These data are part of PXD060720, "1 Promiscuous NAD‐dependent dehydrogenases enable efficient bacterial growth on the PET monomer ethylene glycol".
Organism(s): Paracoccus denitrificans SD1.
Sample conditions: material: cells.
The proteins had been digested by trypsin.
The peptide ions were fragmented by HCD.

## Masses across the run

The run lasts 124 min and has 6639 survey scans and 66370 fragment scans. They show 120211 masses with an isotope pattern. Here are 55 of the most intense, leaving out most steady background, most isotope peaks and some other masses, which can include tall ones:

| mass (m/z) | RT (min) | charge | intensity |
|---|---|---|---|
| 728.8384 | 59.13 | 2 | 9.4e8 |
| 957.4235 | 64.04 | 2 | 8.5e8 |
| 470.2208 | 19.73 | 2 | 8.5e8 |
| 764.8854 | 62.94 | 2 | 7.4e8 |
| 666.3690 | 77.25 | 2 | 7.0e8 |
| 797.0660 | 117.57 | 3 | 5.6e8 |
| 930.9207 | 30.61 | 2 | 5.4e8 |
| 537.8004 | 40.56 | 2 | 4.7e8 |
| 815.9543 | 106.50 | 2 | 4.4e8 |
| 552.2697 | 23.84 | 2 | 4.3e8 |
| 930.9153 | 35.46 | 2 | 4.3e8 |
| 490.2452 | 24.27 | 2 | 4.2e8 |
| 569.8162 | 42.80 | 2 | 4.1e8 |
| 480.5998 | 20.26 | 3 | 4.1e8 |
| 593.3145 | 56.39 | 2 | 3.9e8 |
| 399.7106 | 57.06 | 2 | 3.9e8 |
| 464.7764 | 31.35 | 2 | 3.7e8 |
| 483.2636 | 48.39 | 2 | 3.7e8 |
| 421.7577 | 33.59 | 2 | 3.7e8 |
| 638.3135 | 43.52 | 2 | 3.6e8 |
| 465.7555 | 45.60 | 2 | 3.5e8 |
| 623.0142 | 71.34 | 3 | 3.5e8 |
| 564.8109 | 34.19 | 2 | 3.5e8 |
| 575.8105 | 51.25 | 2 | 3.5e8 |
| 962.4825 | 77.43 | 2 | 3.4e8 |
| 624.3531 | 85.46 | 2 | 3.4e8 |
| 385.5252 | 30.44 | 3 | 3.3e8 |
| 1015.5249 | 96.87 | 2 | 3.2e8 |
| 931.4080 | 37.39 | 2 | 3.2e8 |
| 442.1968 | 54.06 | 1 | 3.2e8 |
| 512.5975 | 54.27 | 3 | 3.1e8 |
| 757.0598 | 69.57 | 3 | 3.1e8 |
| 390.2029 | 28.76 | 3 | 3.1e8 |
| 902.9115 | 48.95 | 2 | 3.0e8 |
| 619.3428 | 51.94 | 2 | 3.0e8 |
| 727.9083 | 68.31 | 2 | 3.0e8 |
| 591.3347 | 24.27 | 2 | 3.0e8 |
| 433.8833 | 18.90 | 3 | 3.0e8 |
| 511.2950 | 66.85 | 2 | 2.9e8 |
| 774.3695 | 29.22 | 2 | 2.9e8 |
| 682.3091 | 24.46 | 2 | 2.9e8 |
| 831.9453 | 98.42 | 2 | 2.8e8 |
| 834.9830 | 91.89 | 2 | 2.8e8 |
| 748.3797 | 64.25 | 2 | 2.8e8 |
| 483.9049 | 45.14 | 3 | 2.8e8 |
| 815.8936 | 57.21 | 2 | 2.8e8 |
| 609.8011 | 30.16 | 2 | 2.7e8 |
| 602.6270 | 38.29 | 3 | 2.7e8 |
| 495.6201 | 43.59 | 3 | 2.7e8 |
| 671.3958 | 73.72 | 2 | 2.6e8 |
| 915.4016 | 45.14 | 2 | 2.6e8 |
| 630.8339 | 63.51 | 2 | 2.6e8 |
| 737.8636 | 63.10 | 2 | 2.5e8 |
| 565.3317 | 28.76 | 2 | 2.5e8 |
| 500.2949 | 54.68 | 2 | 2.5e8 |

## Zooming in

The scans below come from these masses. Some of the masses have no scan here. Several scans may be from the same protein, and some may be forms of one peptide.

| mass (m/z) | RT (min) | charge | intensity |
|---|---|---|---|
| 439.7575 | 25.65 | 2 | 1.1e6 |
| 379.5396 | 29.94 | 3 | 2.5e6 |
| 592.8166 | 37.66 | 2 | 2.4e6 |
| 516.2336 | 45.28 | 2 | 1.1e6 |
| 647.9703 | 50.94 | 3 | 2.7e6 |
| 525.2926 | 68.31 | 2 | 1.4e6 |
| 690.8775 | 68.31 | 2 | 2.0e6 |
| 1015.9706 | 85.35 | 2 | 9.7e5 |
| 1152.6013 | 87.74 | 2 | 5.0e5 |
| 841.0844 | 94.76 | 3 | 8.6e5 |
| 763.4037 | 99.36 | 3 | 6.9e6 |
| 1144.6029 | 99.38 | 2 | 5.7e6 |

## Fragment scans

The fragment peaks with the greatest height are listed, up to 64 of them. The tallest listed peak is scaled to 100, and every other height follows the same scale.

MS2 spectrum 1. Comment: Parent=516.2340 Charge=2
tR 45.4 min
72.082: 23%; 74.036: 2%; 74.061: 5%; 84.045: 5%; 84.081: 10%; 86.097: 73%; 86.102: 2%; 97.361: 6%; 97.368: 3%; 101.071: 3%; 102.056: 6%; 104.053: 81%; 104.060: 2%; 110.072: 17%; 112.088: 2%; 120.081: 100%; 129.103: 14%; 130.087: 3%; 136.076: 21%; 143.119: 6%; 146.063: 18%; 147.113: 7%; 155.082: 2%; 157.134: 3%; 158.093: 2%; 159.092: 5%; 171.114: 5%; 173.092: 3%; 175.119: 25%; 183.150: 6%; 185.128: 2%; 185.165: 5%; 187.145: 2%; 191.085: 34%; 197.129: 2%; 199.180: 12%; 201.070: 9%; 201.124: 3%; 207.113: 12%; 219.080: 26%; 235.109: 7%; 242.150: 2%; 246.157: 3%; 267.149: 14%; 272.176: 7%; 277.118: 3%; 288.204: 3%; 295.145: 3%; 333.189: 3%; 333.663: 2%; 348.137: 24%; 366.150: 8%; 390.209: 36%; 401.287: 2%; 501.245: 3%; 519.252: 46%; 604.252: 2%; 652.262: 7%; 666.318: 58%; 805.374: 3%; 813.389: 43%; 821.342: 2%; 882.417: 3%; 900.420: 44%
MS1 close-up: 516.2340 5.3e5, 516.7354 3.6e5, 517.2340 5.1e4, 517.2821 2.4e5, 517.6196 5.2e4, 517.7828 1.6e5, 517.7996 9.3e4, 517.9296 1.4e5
Proposed sequence: MSFFEGSAR
Estimated confidence: 99%
From: Sulfatase (Pden_2286, A1B4D3)
Identified fragments: 84.045 is imm. E-H2O, 102.056 is imm. E, 104.053 is imm. M, 112.088 is imm. R-NH3, 120.081 is imm. F, 158.093 is y1-NH3+, 175.119 is y1+, 191.085 is a2+, 201.070 is b2-H2O+, 207.113 is internal SF-CO, 219.080 is b2+, 235.109 is internal SF, 246.157 is y2+, 267.149 is internal FF-CO, 277.118 is internal FE, 295.145 is internal FF, 333.189 is y3+, 333.663 is y6++, 348.137 is b3-H2O+, 366.150 is b3+, 390.209 is y4+, 501.245 is y5-H2O+, 519.252 is y5+, 666.318 is y6+, 813.389 is y7+, 882.417 is y8-H2O+, 900.420 is y8+

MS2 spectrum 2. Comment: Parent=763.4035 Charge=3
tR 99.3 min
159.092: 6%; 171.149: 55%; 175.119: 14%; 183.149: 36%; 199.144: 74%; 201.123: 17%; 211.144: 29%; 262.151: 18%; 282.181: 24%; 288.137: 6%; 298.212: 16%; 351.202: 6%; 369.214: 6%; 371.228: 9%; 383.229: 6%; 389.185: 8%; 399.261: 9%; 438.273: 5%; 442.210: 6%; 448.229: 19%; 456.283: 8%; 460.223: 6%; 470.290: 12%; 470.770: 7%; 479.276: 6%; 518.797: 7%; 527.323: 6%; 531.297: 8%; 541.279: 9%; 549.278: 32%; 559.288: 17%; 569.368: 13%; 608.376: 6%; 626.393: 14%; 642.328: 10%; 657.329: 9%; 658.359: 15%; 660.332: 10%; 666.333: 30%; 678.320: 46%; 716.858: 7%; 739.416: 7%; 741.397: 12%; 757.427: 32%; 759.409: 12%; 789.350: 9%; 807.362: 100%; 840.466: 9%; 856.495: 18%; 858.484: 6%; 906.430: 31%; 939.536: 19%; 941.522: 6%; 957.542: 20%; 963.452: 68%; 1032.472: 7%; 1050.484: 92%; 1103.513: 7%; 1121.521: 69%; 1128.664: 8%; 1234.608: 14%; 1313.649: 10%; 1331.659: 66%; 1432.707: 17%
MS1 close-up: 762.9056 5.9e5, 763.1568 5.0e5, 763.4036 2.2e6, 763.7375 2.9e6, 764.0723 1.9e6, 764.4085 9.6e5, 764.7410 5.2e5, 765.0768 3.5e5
Proposed sequence: VVVTGLGMVTPLASGVEETWSR
Estimated confidence: 99%
From: 3-oxoacyl-[acyl-carrier-protein] synthase 2 (Pden_2904, A1B644)
Identified fragments: 159.092 is imm. W, 171.149 is a2+, 175.119 is y1+, 183.149 is internal PL-CO, 199.144 is b2+, 201.123 is internal VT, 211.144 is internal PL, 262.151 is y2+, 282.181 is internal PLA, 288.137 is internal TW, 298.212 is b3+, 369.214 is internal PLAS, 371.228 is internal VTGL, 383.229 is internal TPLA, 389.185 is internal GMVT, 399.261 is b4+, 438.273 is b5-H2O+, 448.229 is y3+, 456.283 is b5+, 549.278 is y4+, 569.368 is b6+, 608.376 is b7-H2O+, 657.329 is y12-H2O++, 666.333 is y12++, 678.320 is y5+, 716.858 is y13++, 739.416 is b8-H2O+, 757.427 is b8+, 789.350 is y6-H2O+, 807.362 is y6+, 856.495 is b9+, 906.430 is y7+, 939.536 is b10-H2O+, 957.542 is b10+, 963.452 is y8+, 1032.472 is y9-H2O+, 1050.484 is y9+, 1103.513 is y10-H2O+, 1121.521 is y10+, 1234.608 is y11+, 1313.649 is y12-H2O+, 1331.659 is y12+, 1432.707 is y13+

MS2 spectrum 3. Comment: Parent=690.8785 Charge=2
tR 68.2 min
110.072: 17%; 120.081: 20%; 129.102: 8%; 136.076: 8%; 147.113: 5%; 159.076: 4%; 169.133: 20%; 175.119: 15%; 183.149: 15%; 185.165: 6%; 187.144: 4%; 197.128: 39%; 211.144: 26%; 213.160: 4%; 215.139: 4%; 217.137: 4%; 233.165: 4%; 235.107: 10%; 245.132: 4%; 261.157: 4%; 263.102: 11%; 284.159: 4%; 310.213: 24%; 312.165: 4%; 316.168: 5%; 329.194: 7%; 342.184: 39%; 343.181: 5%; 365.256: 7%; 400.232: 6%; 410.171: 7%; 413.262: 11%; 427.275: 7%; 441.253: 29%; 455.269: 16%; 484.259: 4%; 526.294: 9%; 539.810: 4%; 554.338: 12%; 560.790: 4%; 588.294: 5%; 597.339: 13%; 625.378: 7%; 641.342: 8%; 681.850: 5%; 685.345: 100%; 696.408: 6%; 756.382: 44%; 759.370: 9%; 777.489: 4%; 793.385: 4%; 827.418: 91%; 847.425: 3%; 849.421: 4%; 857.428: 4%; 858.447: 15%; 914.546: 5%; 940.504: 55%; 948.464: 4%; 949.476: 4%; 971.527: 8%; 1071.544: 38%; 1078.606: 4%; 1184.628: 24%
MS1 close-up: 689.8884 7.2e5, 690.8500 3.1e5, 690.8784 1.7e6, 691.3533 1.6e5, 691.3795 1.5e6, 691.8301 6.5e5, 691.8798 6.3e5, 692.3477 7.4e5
Proposed sequence: VPLMIAAPGMAPGR
Estimated confidence: 99%
From: Sulfatase (Pden_2286, A1B4D3)
Identified fragments: 169.133 is a2+, 175.119 is y1+, 183.149 is internal PL-CO, 197.128 is b2+, 211.144 is internal PL, 217.137 is internal LM-CO, 245.132 is internal LM, 310.213 is b3+, 312.165 is y3-NH3+, 316.168 is internal MIA, 329.194 is y3+, 342.184 is internal PLM, 400.232 is y4+, 441.253 is b4+, 455.269 is internal PLMI, 554.338 is b5+, 588.294 is y6+, 597.339 is internal PLMIAA, 625.378 is b6+, 641.342 is y13++, 685.345 is y7+, 696.408 is b7+, 756.382 is y8+, 827.418 is y9+, 940.504 is y10+, 1071.544 is y11+, 1184.628 is y12+

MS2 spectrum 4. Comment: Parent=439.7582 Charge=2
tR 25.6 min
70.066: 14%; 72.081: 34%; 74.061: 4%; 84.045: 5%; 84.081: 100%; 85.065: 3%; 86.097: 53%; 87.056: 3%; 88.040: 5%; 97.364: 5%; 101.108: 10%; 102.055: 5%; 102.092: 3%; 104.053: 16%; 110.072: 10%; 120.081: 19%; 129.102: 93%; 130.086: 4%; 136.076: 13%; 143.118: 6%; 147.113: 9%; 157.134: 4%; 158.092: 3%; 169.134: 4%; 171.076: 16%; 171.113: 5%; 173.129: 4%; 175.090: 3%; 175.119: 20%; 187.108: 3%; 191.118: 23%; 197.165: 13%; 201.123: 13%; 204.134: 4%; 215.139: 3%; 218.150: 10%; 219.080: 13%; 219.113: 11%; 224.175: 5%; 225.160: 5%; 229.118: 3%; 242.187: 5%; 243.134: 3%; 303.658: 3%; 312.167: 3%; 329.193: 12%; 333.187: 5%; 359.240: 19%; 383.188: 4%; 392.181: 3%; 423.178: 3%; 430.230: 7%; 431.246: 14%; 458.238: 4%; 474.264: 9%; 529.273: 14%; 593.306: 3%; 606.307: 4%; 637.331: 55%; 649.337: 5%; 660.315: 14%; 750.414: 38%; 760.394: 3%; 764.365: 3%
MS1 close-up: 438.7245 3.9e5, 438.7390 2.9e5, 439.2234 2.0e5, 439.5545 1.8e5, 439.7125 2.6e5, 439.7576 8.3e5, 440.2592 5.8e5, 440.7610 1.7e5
Proposed sequence: KLYDLAR
Estimated confidence: 99%
From: Sulfatase (Pden_2286, A1B4D3)
Identified fragments: 84.081 is imm. K-NH3, 86.097 is imm. L/I, 88.040 is imm. D, 101.108 is a1+, 136.076 is imm. Y, 158.092 is y1-NH3+, 175.119 is y1+, 224.175 is b2-H2O+, 225.160 is b2-NH3+, 242.187 is b2+, 359.240 is y3+, 392.181 is internal LYD, 431.246 is prec-NH3++, 474.264 is y4+, 637.331 is y5+, 750.414 is y6+

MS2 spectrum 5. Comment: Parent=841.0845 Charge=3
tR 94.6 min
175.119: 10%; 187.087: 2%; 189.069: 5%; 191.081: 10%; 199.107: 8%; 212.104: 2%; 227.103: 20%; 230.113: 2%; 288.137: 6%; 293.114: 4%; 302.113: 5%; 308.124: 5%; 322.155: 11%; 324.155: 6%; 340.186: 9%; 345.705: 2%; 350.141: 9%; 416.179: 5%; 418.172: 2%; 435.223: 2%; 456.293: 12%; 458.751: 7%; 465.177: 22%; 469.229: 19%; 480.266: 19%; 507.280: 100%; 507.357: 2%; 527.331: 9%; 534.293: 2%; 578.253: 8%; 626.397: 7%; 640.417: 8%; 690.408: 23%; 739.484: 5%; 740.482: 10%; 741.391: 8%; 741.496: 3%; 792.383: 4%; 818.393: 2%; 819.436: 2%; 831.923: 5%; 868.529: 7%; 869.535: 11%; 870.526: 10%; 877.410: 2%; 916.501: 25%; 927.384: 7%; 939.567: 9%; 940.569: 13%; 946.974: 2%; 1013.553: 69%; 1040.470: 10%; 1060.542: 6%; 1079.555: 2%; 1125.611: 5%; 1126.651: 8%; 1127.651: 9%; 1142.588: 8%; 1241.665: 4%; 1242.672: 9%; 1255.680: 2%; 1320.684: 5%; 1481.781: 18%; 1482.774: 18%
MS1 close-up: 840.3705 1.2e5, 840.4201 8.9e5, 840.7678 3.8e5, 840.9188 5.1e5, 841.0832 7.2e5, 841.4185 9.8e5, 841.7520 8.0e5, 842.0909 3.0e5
Proposed sequence: YWDLYEGIPELEPPEPIPHAR
Estimated confidence: 99%
From: Sulfatase (Pden_2286, A1B4D3)
Identified fragments: 175.119 is y1+, 199.107 is internal PE-CO, 227.103 is internal PE, 293.114 is internal YE, 302.113 is internal WD, 322.155 is a2+, 324.155 is internal EPP, 340.186 is internal IPE, 345.705 is y6++, 458.751 is y8++, 465.177 is b3+, 469.229 is internal PELE, 480.266 is y4+, 507.280 is y9++, 534.293 is internal PPEPI, 578.253 is b4+, 690.408 is y6+, 741.391 is y13++, 819.436 is y7+, 916.501 is y8+, 927.384 is b7+, 1013.553 is y9+, 1040.470 is b8+, 1142.588 is y10+, 1255.680 is y11+, 1481.781 is y13+, 1482.774 is y13+ isotope

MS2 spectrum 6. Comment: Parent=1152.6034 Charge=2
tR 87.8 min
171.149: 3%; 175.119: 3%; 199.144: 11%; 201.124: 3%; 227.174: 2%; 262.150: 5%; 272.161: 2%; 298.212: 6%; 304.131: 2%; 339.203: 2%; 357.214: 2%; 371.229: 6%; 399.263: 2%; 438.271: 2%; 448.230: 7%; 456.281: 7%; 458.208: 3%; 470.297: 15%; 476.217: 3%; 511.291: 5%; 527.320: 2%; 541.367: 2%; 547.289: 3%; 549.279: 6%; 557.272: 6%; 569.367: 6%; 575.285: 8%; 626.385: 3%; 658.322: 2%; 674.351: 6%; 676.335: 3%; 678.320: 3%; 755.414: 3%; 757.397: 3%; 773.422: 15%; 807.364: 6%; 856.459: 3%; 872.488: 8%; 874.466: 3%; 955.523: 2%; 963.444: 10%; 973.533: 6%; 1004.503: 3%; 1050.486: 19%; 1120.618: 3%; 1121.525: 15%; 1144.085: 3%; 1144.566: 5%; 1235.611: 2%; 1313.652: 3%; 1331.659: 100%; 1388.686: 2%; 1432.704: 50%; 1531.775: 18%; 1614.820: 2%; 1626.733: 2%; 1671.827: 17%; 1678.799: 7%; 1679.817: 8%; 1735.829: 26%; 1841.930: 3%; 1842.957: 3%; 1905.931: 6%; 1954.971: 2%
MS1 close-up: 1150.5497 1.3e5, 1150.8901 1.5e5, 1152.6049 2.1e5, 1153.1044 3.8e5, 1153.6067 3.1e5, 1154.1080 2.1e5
Relative to scan 2, the neutral mass is about 16.00 Da heavier. Shared peaks include scan 2's y4+, y5+, y6+, y8+, y9+, y10+, y12+ and y13+. Shifted by that mass: scan 2's b8+ to 773.422, b9+ to 872.488, b10+ to 973.533.
Proposed sequence: VVVTGLGM(ox)VTPLASGVEETWSR
Estimated confidence: 99%
From: 3-oxoacyl-[acyl-carrier-protein] synthase 2 (Pden_2904, A1B644)
Identified fragments: 171.149 is a2+, 175.119 is y1+, 199.144 is b2+, 201.124 is internal VT, 262.150 is y2+, 272.161 is internal TGL, 298.212 is b3+, 304.131 is internal GM(ox)V, 357.214 is internal VVTG, 371.229 is internal VTGL, 399.263 is b4+, 438.271 is b5-H2O+, 448.230 is y3+, 456.281 is b5+, 541.367 is a6+, 549.279 is y4+, 569.367 is b6+, 626.385 is b7+, 678.320 is y5+, 755.414 is b8-H2O+, 773.422 is b8+, 807.364 is y6+, 872.488 is b9+, 955.523 is b10-H2O+, 963.444 is y8+, 973.533 is b10+, 1050.486 is y9+, 1121.525 is y10+, 1144.085 is prec-NH3++, 1313.652 is y12-H2O+, 1331.659 is y12+, 1432.704 is y13+, 1531.775 is y14+, 1614.820 is y15-CH4SO+, 1671.827 is y16-CH4SO+, 1678.799 is y15+, 1679.817 is y15+ isotope, 1735.829 is y16+, 1841.930 is y18-CH4SO+, 1905.931 is y18+

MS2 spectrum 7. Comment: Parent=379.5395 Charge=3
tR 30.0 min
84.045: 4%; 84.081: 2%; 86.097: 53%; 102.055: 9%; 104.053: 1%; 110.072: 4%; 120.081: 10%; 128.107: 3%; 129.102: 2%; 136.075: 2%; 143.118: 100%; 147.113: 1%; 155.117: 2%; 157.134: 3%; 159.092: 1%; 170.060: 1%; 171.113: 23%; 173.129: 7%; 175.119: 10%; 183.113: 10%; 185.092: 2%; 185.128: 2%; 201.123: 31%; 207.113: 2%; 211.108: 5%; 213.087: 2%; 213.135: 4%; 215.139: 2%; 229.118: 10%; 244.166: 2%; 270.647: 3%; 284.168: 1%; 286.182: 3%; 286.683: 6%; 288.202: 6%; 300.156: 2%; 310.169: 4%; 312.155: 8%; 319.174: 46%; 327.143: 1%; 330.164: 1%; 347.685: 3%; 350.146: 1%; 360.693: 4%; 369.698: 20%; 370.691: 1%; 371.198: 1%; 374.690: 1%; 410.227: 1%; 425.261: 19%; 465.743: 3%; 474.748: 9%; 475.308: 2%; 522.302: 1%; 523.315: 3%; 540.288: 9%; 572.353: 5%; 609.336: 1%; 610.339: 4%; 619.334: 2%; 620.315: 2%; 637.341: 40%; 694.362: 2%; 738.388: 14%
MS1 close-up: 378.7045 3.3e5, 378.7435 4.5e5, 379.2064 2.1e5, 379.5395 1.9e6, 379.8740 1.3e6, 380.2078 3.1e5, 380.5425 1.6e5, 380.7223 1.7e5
Proposed sequence: GLEVTPDHIR
Estimated confidence: 99%
From: Sulfatase (Pden_2286, A1B4D3)
Identified fragments: 84.045 is imm. E-H2O, 86.097 is imm. L/I, 102.055 is imm. E, 110.072 is imm. H, 143.118 is a2+, 171.113 is b2+, 173.129 is internal VT-CO, 175.119 is y1+, 183.113 is internal VT-H2O, 185.092 is internal PD-CO, 201.123 is internal VT, 211.108 is internal EV-H2O, 213.087 is internal PD, 213.135 is y3++, 229.118 is internal EV, 270.647 is y4++, 288.202 is y2+, 300.156 is b3+, 310.169 is y5-H2O++, 312.155 is internal EVT-H2O, 319.174 is y5++, 330.164 is internal EVT, 350.146 is internal PDH, 360.693 is y6-H2O++, 369.698 is y6++, 410.227 is y7-H2O++, 425.261 is y3+, 474.748 is y8-H2O++, 540.288 is y4+, 619.334 is y5-H2O+, 620.315 is y5-NH3+, 637.341 is y5+, 738.388 is y6+

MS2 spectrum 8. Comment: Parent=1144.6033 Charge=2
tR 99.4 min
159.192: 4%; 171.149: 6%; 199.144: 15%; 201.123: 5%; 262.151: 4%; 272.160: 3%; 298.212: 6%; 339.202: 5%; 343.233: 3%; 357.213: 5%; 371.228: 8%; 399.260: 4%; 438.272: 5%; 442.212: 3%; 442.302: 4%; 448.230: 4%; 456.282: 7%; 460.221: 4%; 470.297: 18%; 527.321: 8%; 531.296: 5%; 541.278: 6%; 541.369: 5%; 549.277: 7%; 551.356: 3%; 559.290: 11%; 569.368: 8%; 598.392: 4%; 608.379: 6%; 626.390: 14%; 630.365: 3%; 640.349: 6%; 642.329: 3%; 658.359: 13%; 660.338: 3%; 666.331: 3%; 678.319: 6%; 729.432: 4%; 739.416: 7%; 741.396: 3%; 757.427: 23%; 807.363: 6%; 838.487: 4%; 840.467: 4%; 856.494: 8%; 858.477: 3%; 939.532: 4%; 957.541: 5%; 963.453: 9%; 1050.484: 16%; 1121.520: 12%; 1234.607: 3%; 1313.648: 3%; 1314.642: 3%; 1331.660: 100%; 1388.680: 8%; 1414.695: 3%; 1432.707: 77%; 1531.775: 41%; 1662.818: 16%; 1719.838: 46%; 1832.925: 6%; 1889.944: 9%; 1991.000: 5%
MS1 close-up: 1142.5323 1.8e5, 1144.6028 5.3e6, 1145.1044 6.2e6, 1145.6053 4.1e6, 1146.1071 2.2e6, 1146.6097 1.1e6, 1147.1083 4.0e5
The same neutral mass as scan 2, in a different charge state and at about the same time. The peaks in common include scan 2's y6+, y8+, y9+, y10+, y11+, y12+, y12++ and y13+.
Proposed sequence: VVVTGLGMVTPLASGVEETWSR
Estimated confidence: 99%
From: 3-oxoacyl-[acyl-carrier-protein] synthase 2 (Pden_2904, A1B644)
Identified fragments: 171.149 is a2+, 199.144 is b2+, 201.123 is internal VT, 262.151 is y2+, 272.160 is internal TGL, 298.212 is b3+, 357.213 is internal VVTG, 371.228 is internal VTGL, 399.260 is b4+, 438.272 is b5-H2O+, 448.230 is y3+, 456.282 is b5+, 541.369 is a6+, 549.277 is y4+, 551.356 is b6-H2O+, 569.368 is b6+, 598.392 is a7+, 608.379 is b7-H2O+, 626.390 is b7+, 666.331 is y12++, 678.319 is y5+, 729.432 is a8+, 739.416 is b8-H2O+, 757.427 is b8+, 807.363 is y6+, 838.487 is b9-H2O+, 856.494 is b9+, 939.532 is b10-H2O+, 957.541 is b10+, 963.453 is y8+, 1050.484 is y9+, 1121.520 is y10+, 1234.607 is y11+, 1313.648 is y12-H2O+, 1314.642 is y12-NH3+, 1331.660 is y12+, 1414.695 is y13-H2O+, 1432.707 is y13+, 1531.775 is y14+, 1662.818 is y15+, 1719.838 is y16+, 1832.925 is y17+, 1889.944 is y18+, 1991.000 is y19+

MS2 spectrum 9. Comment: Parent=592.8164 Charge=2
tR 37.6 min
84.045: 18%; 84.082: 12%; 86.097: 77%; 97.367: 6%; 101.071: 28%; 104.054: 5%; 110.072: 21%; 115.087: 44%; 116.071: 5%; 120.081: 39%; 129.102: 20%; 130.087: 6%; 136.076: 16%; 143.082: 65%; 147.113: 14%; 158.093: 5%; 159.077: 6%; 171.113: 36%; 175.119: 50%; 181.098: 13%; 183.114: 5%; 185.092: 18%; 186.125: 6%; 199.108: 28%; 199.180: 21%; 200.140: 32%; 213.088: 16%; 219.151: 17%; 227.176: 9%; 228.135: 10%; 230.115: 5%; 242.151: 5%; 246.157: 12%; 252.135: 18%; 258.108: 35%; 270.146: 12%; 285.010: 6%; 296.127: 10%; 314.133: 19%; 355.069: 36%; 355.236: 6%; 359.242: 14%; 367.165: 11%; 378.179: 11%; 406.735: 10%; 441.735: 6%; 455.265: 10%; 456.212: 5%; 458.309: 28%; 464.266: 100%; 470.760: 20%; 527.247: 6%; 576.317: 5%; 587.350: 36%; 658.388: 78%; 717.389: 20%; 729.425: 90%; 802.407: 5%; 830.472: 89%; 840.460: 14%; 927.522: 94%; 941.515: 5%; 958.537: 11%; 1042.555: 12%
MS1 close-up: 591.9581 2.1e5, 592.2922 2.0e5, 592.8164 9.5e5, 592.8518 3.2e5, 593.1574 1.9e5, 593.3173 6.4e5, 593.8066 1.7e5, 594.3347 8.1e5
Proposed sequence: AADPTAAEVLAR
Estimated confidence: 99%
From: Sulfatase (Pden_2286, A1B4D3)
Identified fragments: 84.045 is imm. E-H2O, 86.097 is imm. L/I, 115.087 is a2+, 143.082 is b2+, 158.093 is y1-NH3+, 171.113 is internal PT-CO, 175.119 is y1+, 181.098 is internal PT-H2O, 185.092 is internal DP-CO, 199.108 is internal PT, 213.088 is internal DP, 230.115 is a3+, 246.157 is y2+, 252.135 is internal PTA-H2O, 258.108 is b3+, 270.146 is internal PTA, 296.127 is internal DPT-H2O, 314.133 is internal DPT, 359.242 is y3+, 406.735 is y8-H2O++, 455.265 is y9-H2O++, 456.212 is b5+, 458.309 is y4+, 464.266 is y9++, 527.247 is b6+, 587.350 is y5+, 658.388 is y6+, 729.425 is y7+, 830.472 is y8+, 927.522 is y9+, 1042.555 is y10+

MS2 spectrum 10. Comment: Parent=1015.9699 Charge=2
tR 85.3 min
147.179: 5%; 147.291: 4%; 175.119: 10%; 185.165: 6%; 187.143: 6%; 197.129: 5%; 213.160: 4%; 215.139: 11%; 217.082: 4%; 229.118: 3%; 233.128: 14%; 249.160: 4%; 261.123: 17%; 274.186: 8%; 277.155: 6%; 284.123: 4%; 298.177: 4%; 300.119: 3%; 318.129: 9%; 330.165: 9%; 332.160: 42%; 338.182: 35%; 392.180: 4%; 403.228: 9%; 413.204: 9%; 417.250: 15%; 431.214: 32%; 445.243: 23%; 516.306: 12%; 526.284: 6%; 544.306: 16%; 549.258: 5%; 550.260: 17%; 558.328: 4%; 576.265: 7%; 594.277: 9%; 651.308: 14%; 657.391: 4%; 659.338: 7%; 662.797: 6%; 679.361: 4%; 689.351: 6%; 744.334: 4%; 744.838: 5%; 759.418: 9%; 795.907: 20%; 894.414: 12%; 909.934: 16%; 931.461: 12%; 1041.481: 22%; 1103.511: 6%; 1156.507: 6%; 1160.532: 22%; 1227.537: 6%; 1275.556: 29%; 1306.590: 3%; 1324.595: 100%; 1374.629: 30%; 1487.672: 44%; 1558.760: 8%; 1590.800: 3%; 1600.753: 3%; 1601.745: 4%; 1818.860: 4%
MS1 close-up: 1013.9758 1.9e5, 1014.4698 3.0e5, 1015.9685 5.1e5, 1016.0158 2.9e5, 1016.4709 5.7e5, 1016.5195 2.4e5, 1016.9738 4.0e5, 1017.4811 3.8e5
Proposed sequence: LTTDIYPADFGWTPDYR
Estimated confidence: 90%
From: Sulfatase (Pden_2286, A1B4D3)
Identified fragments: 175.119 is y1+, 187.143 is a2+, 197.129 is b2-H2O+, 215.139 is b2+, 217.082 is internal TD, 229.118 is internal DI, 233.128 is internal YP-CO, 249.160 is internal IY-CO, 261.123 is internal YP, 277.155 is internal IY, 284.123 is internal PAD, 298.177 is b3-H2O+, 300.119 is internal TTD-H2O, 318.129 is internal TTD, 330.165 is internal TDI, 332.160 is internal YPA, 338.182 is y2+, 392.180 is internal DIY, 413.204 is b4-H2O+, 431.214 is b4+, 445.243 is internal IYPA, 516.306 is a5+, 526.284 is b5-H2O+, 544.306 is b5+, 550.260 is y4+, 651.308 is y5+, 662.797 is y11++, 689.351 is b6-H2O+, 744.334 is y12++, 744.838 is y12++ isotope, 894.414 is y7+, 1041.481 is y8+, 1156.507 is y9+, 1227.537 is y10+, 1306.590 is y11-H2O+, 1324.595 is y11+, 1487.672 is y12+, 1600.753 is y13+, 1601.745 is y13+ isotope

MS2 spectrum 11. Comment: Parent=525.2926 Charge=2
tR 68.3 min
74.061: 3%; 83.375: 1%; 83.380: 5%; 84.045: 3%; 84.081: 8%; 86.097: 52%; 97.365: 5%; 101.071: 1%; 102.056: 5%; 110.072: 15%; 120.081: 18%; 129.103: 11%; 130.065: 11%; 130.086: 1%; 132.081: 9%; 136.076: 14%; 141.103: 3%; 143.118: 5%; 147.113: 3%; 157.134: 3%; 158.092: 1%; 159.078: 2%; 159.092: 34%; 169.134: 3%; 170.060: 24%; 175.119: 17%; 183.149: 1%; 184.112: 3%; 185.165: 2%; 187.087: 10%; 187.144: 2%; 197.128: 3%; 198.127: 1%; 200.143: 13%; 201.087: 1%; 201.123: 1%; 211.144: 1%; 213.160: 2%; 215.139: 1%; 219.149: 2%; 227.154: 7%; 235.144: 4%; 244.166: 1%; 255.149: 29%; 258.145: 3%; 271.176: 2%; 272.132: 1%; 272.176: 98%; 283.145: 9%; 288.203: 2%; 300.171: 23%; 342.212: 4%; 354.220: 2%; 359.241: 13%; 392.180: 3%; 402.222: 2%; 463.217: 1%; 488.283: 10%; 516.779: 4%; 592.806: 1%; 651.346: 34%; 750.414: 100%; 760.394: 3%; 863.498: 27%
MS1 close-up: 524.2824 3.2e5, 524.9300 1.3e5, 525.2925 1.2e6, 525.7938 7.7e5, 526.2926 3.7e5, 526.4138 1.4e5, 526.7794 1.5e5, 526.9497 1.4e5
Proposed sequence: WIVYEALR
Estimated confidence: 99%
From: Sulfatase (Pden_2286, A1B4D3)
Identified fragments: 84.045 is imm. E-H2O, 86.097 is imm. L/I, 102.056 is imm. E, 136.076 is imm. Y, 158.092 is y1-NH3+, 159.092 is imm. W, 175.119 is y1+, 185.165 is internal IV-CO, 201.087 is internal EA, 213.160 is internal IV, 271.176 is y2-NH3+, 272.176 is a2+, 288.203 is y2+, 300.171 is b2+, 342.212 is y3-NH3+, 359.241 is y3+, 392.180 is internal VYE, 463.217 is internal VYEA, 488.283 is y4+, 516.779 is prec-NH3++, 651.346 is y5+, 750.414 is y6+, 863.498 is y7+

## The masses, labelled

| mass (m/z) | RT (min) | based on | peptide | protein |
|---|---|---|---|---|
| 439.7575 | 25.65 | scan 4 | KLYDLAR | Sulfatase (A1B4D3) |
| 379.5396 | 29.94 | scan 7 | GLEVTPDHIR | Sulfatase (A1B4D3) |
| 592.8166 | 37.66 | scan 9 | AADPTAAEVLAR | Sulfatase (A1B4D3) |
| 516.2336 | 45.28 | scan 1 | MSFFEGSAR | Sulfatase (A1B4D3) |
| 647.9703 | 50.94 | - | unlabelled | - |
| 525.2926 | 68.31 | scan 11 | WIVYEALR | Sulfatase (A1B4D3) |
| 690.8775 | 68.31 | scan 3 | VPLMIAAPGMAPGR | Sulfatase (A1B4D3) |
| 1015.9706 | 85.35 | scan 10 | LTTDIYPADFGWTPDYR | Sulfatase (A1B4D3) |
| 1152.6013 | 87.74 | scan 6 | VVVTGLGM(ox)VTPLASGVEETWSR | 3-oxoacyl-[acyl-carrier-protein] synthase 2 (A1B644) |
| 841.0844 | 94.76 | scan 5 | YWDLYEGIPELEPPEPIPHAR | Sulfatase (A1B4D3) |
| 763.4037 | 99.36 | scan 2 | VVVTGLGMVTPLASGVEETWSR | 3-oxoacyl-[acyl-carrier-protein] synthase 2 (A1B644) |
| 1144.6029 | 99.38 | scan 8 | VVVTGLGMVTPLASGVEETWSR | 3-oxoacyl-[acyl-carrier-protein] synthase 2 (A1B644) |

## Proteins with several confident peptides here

- Scans 1, 3, 4, 5, 7, 9, 10 and 11: 8 peptides of Sulfatase (Pden_2286, A1B4D3). These scans cover residues 116-132, 173-179, 205-225, 241-250, 302-324, 415-426 and 452-459 of its 498 residues.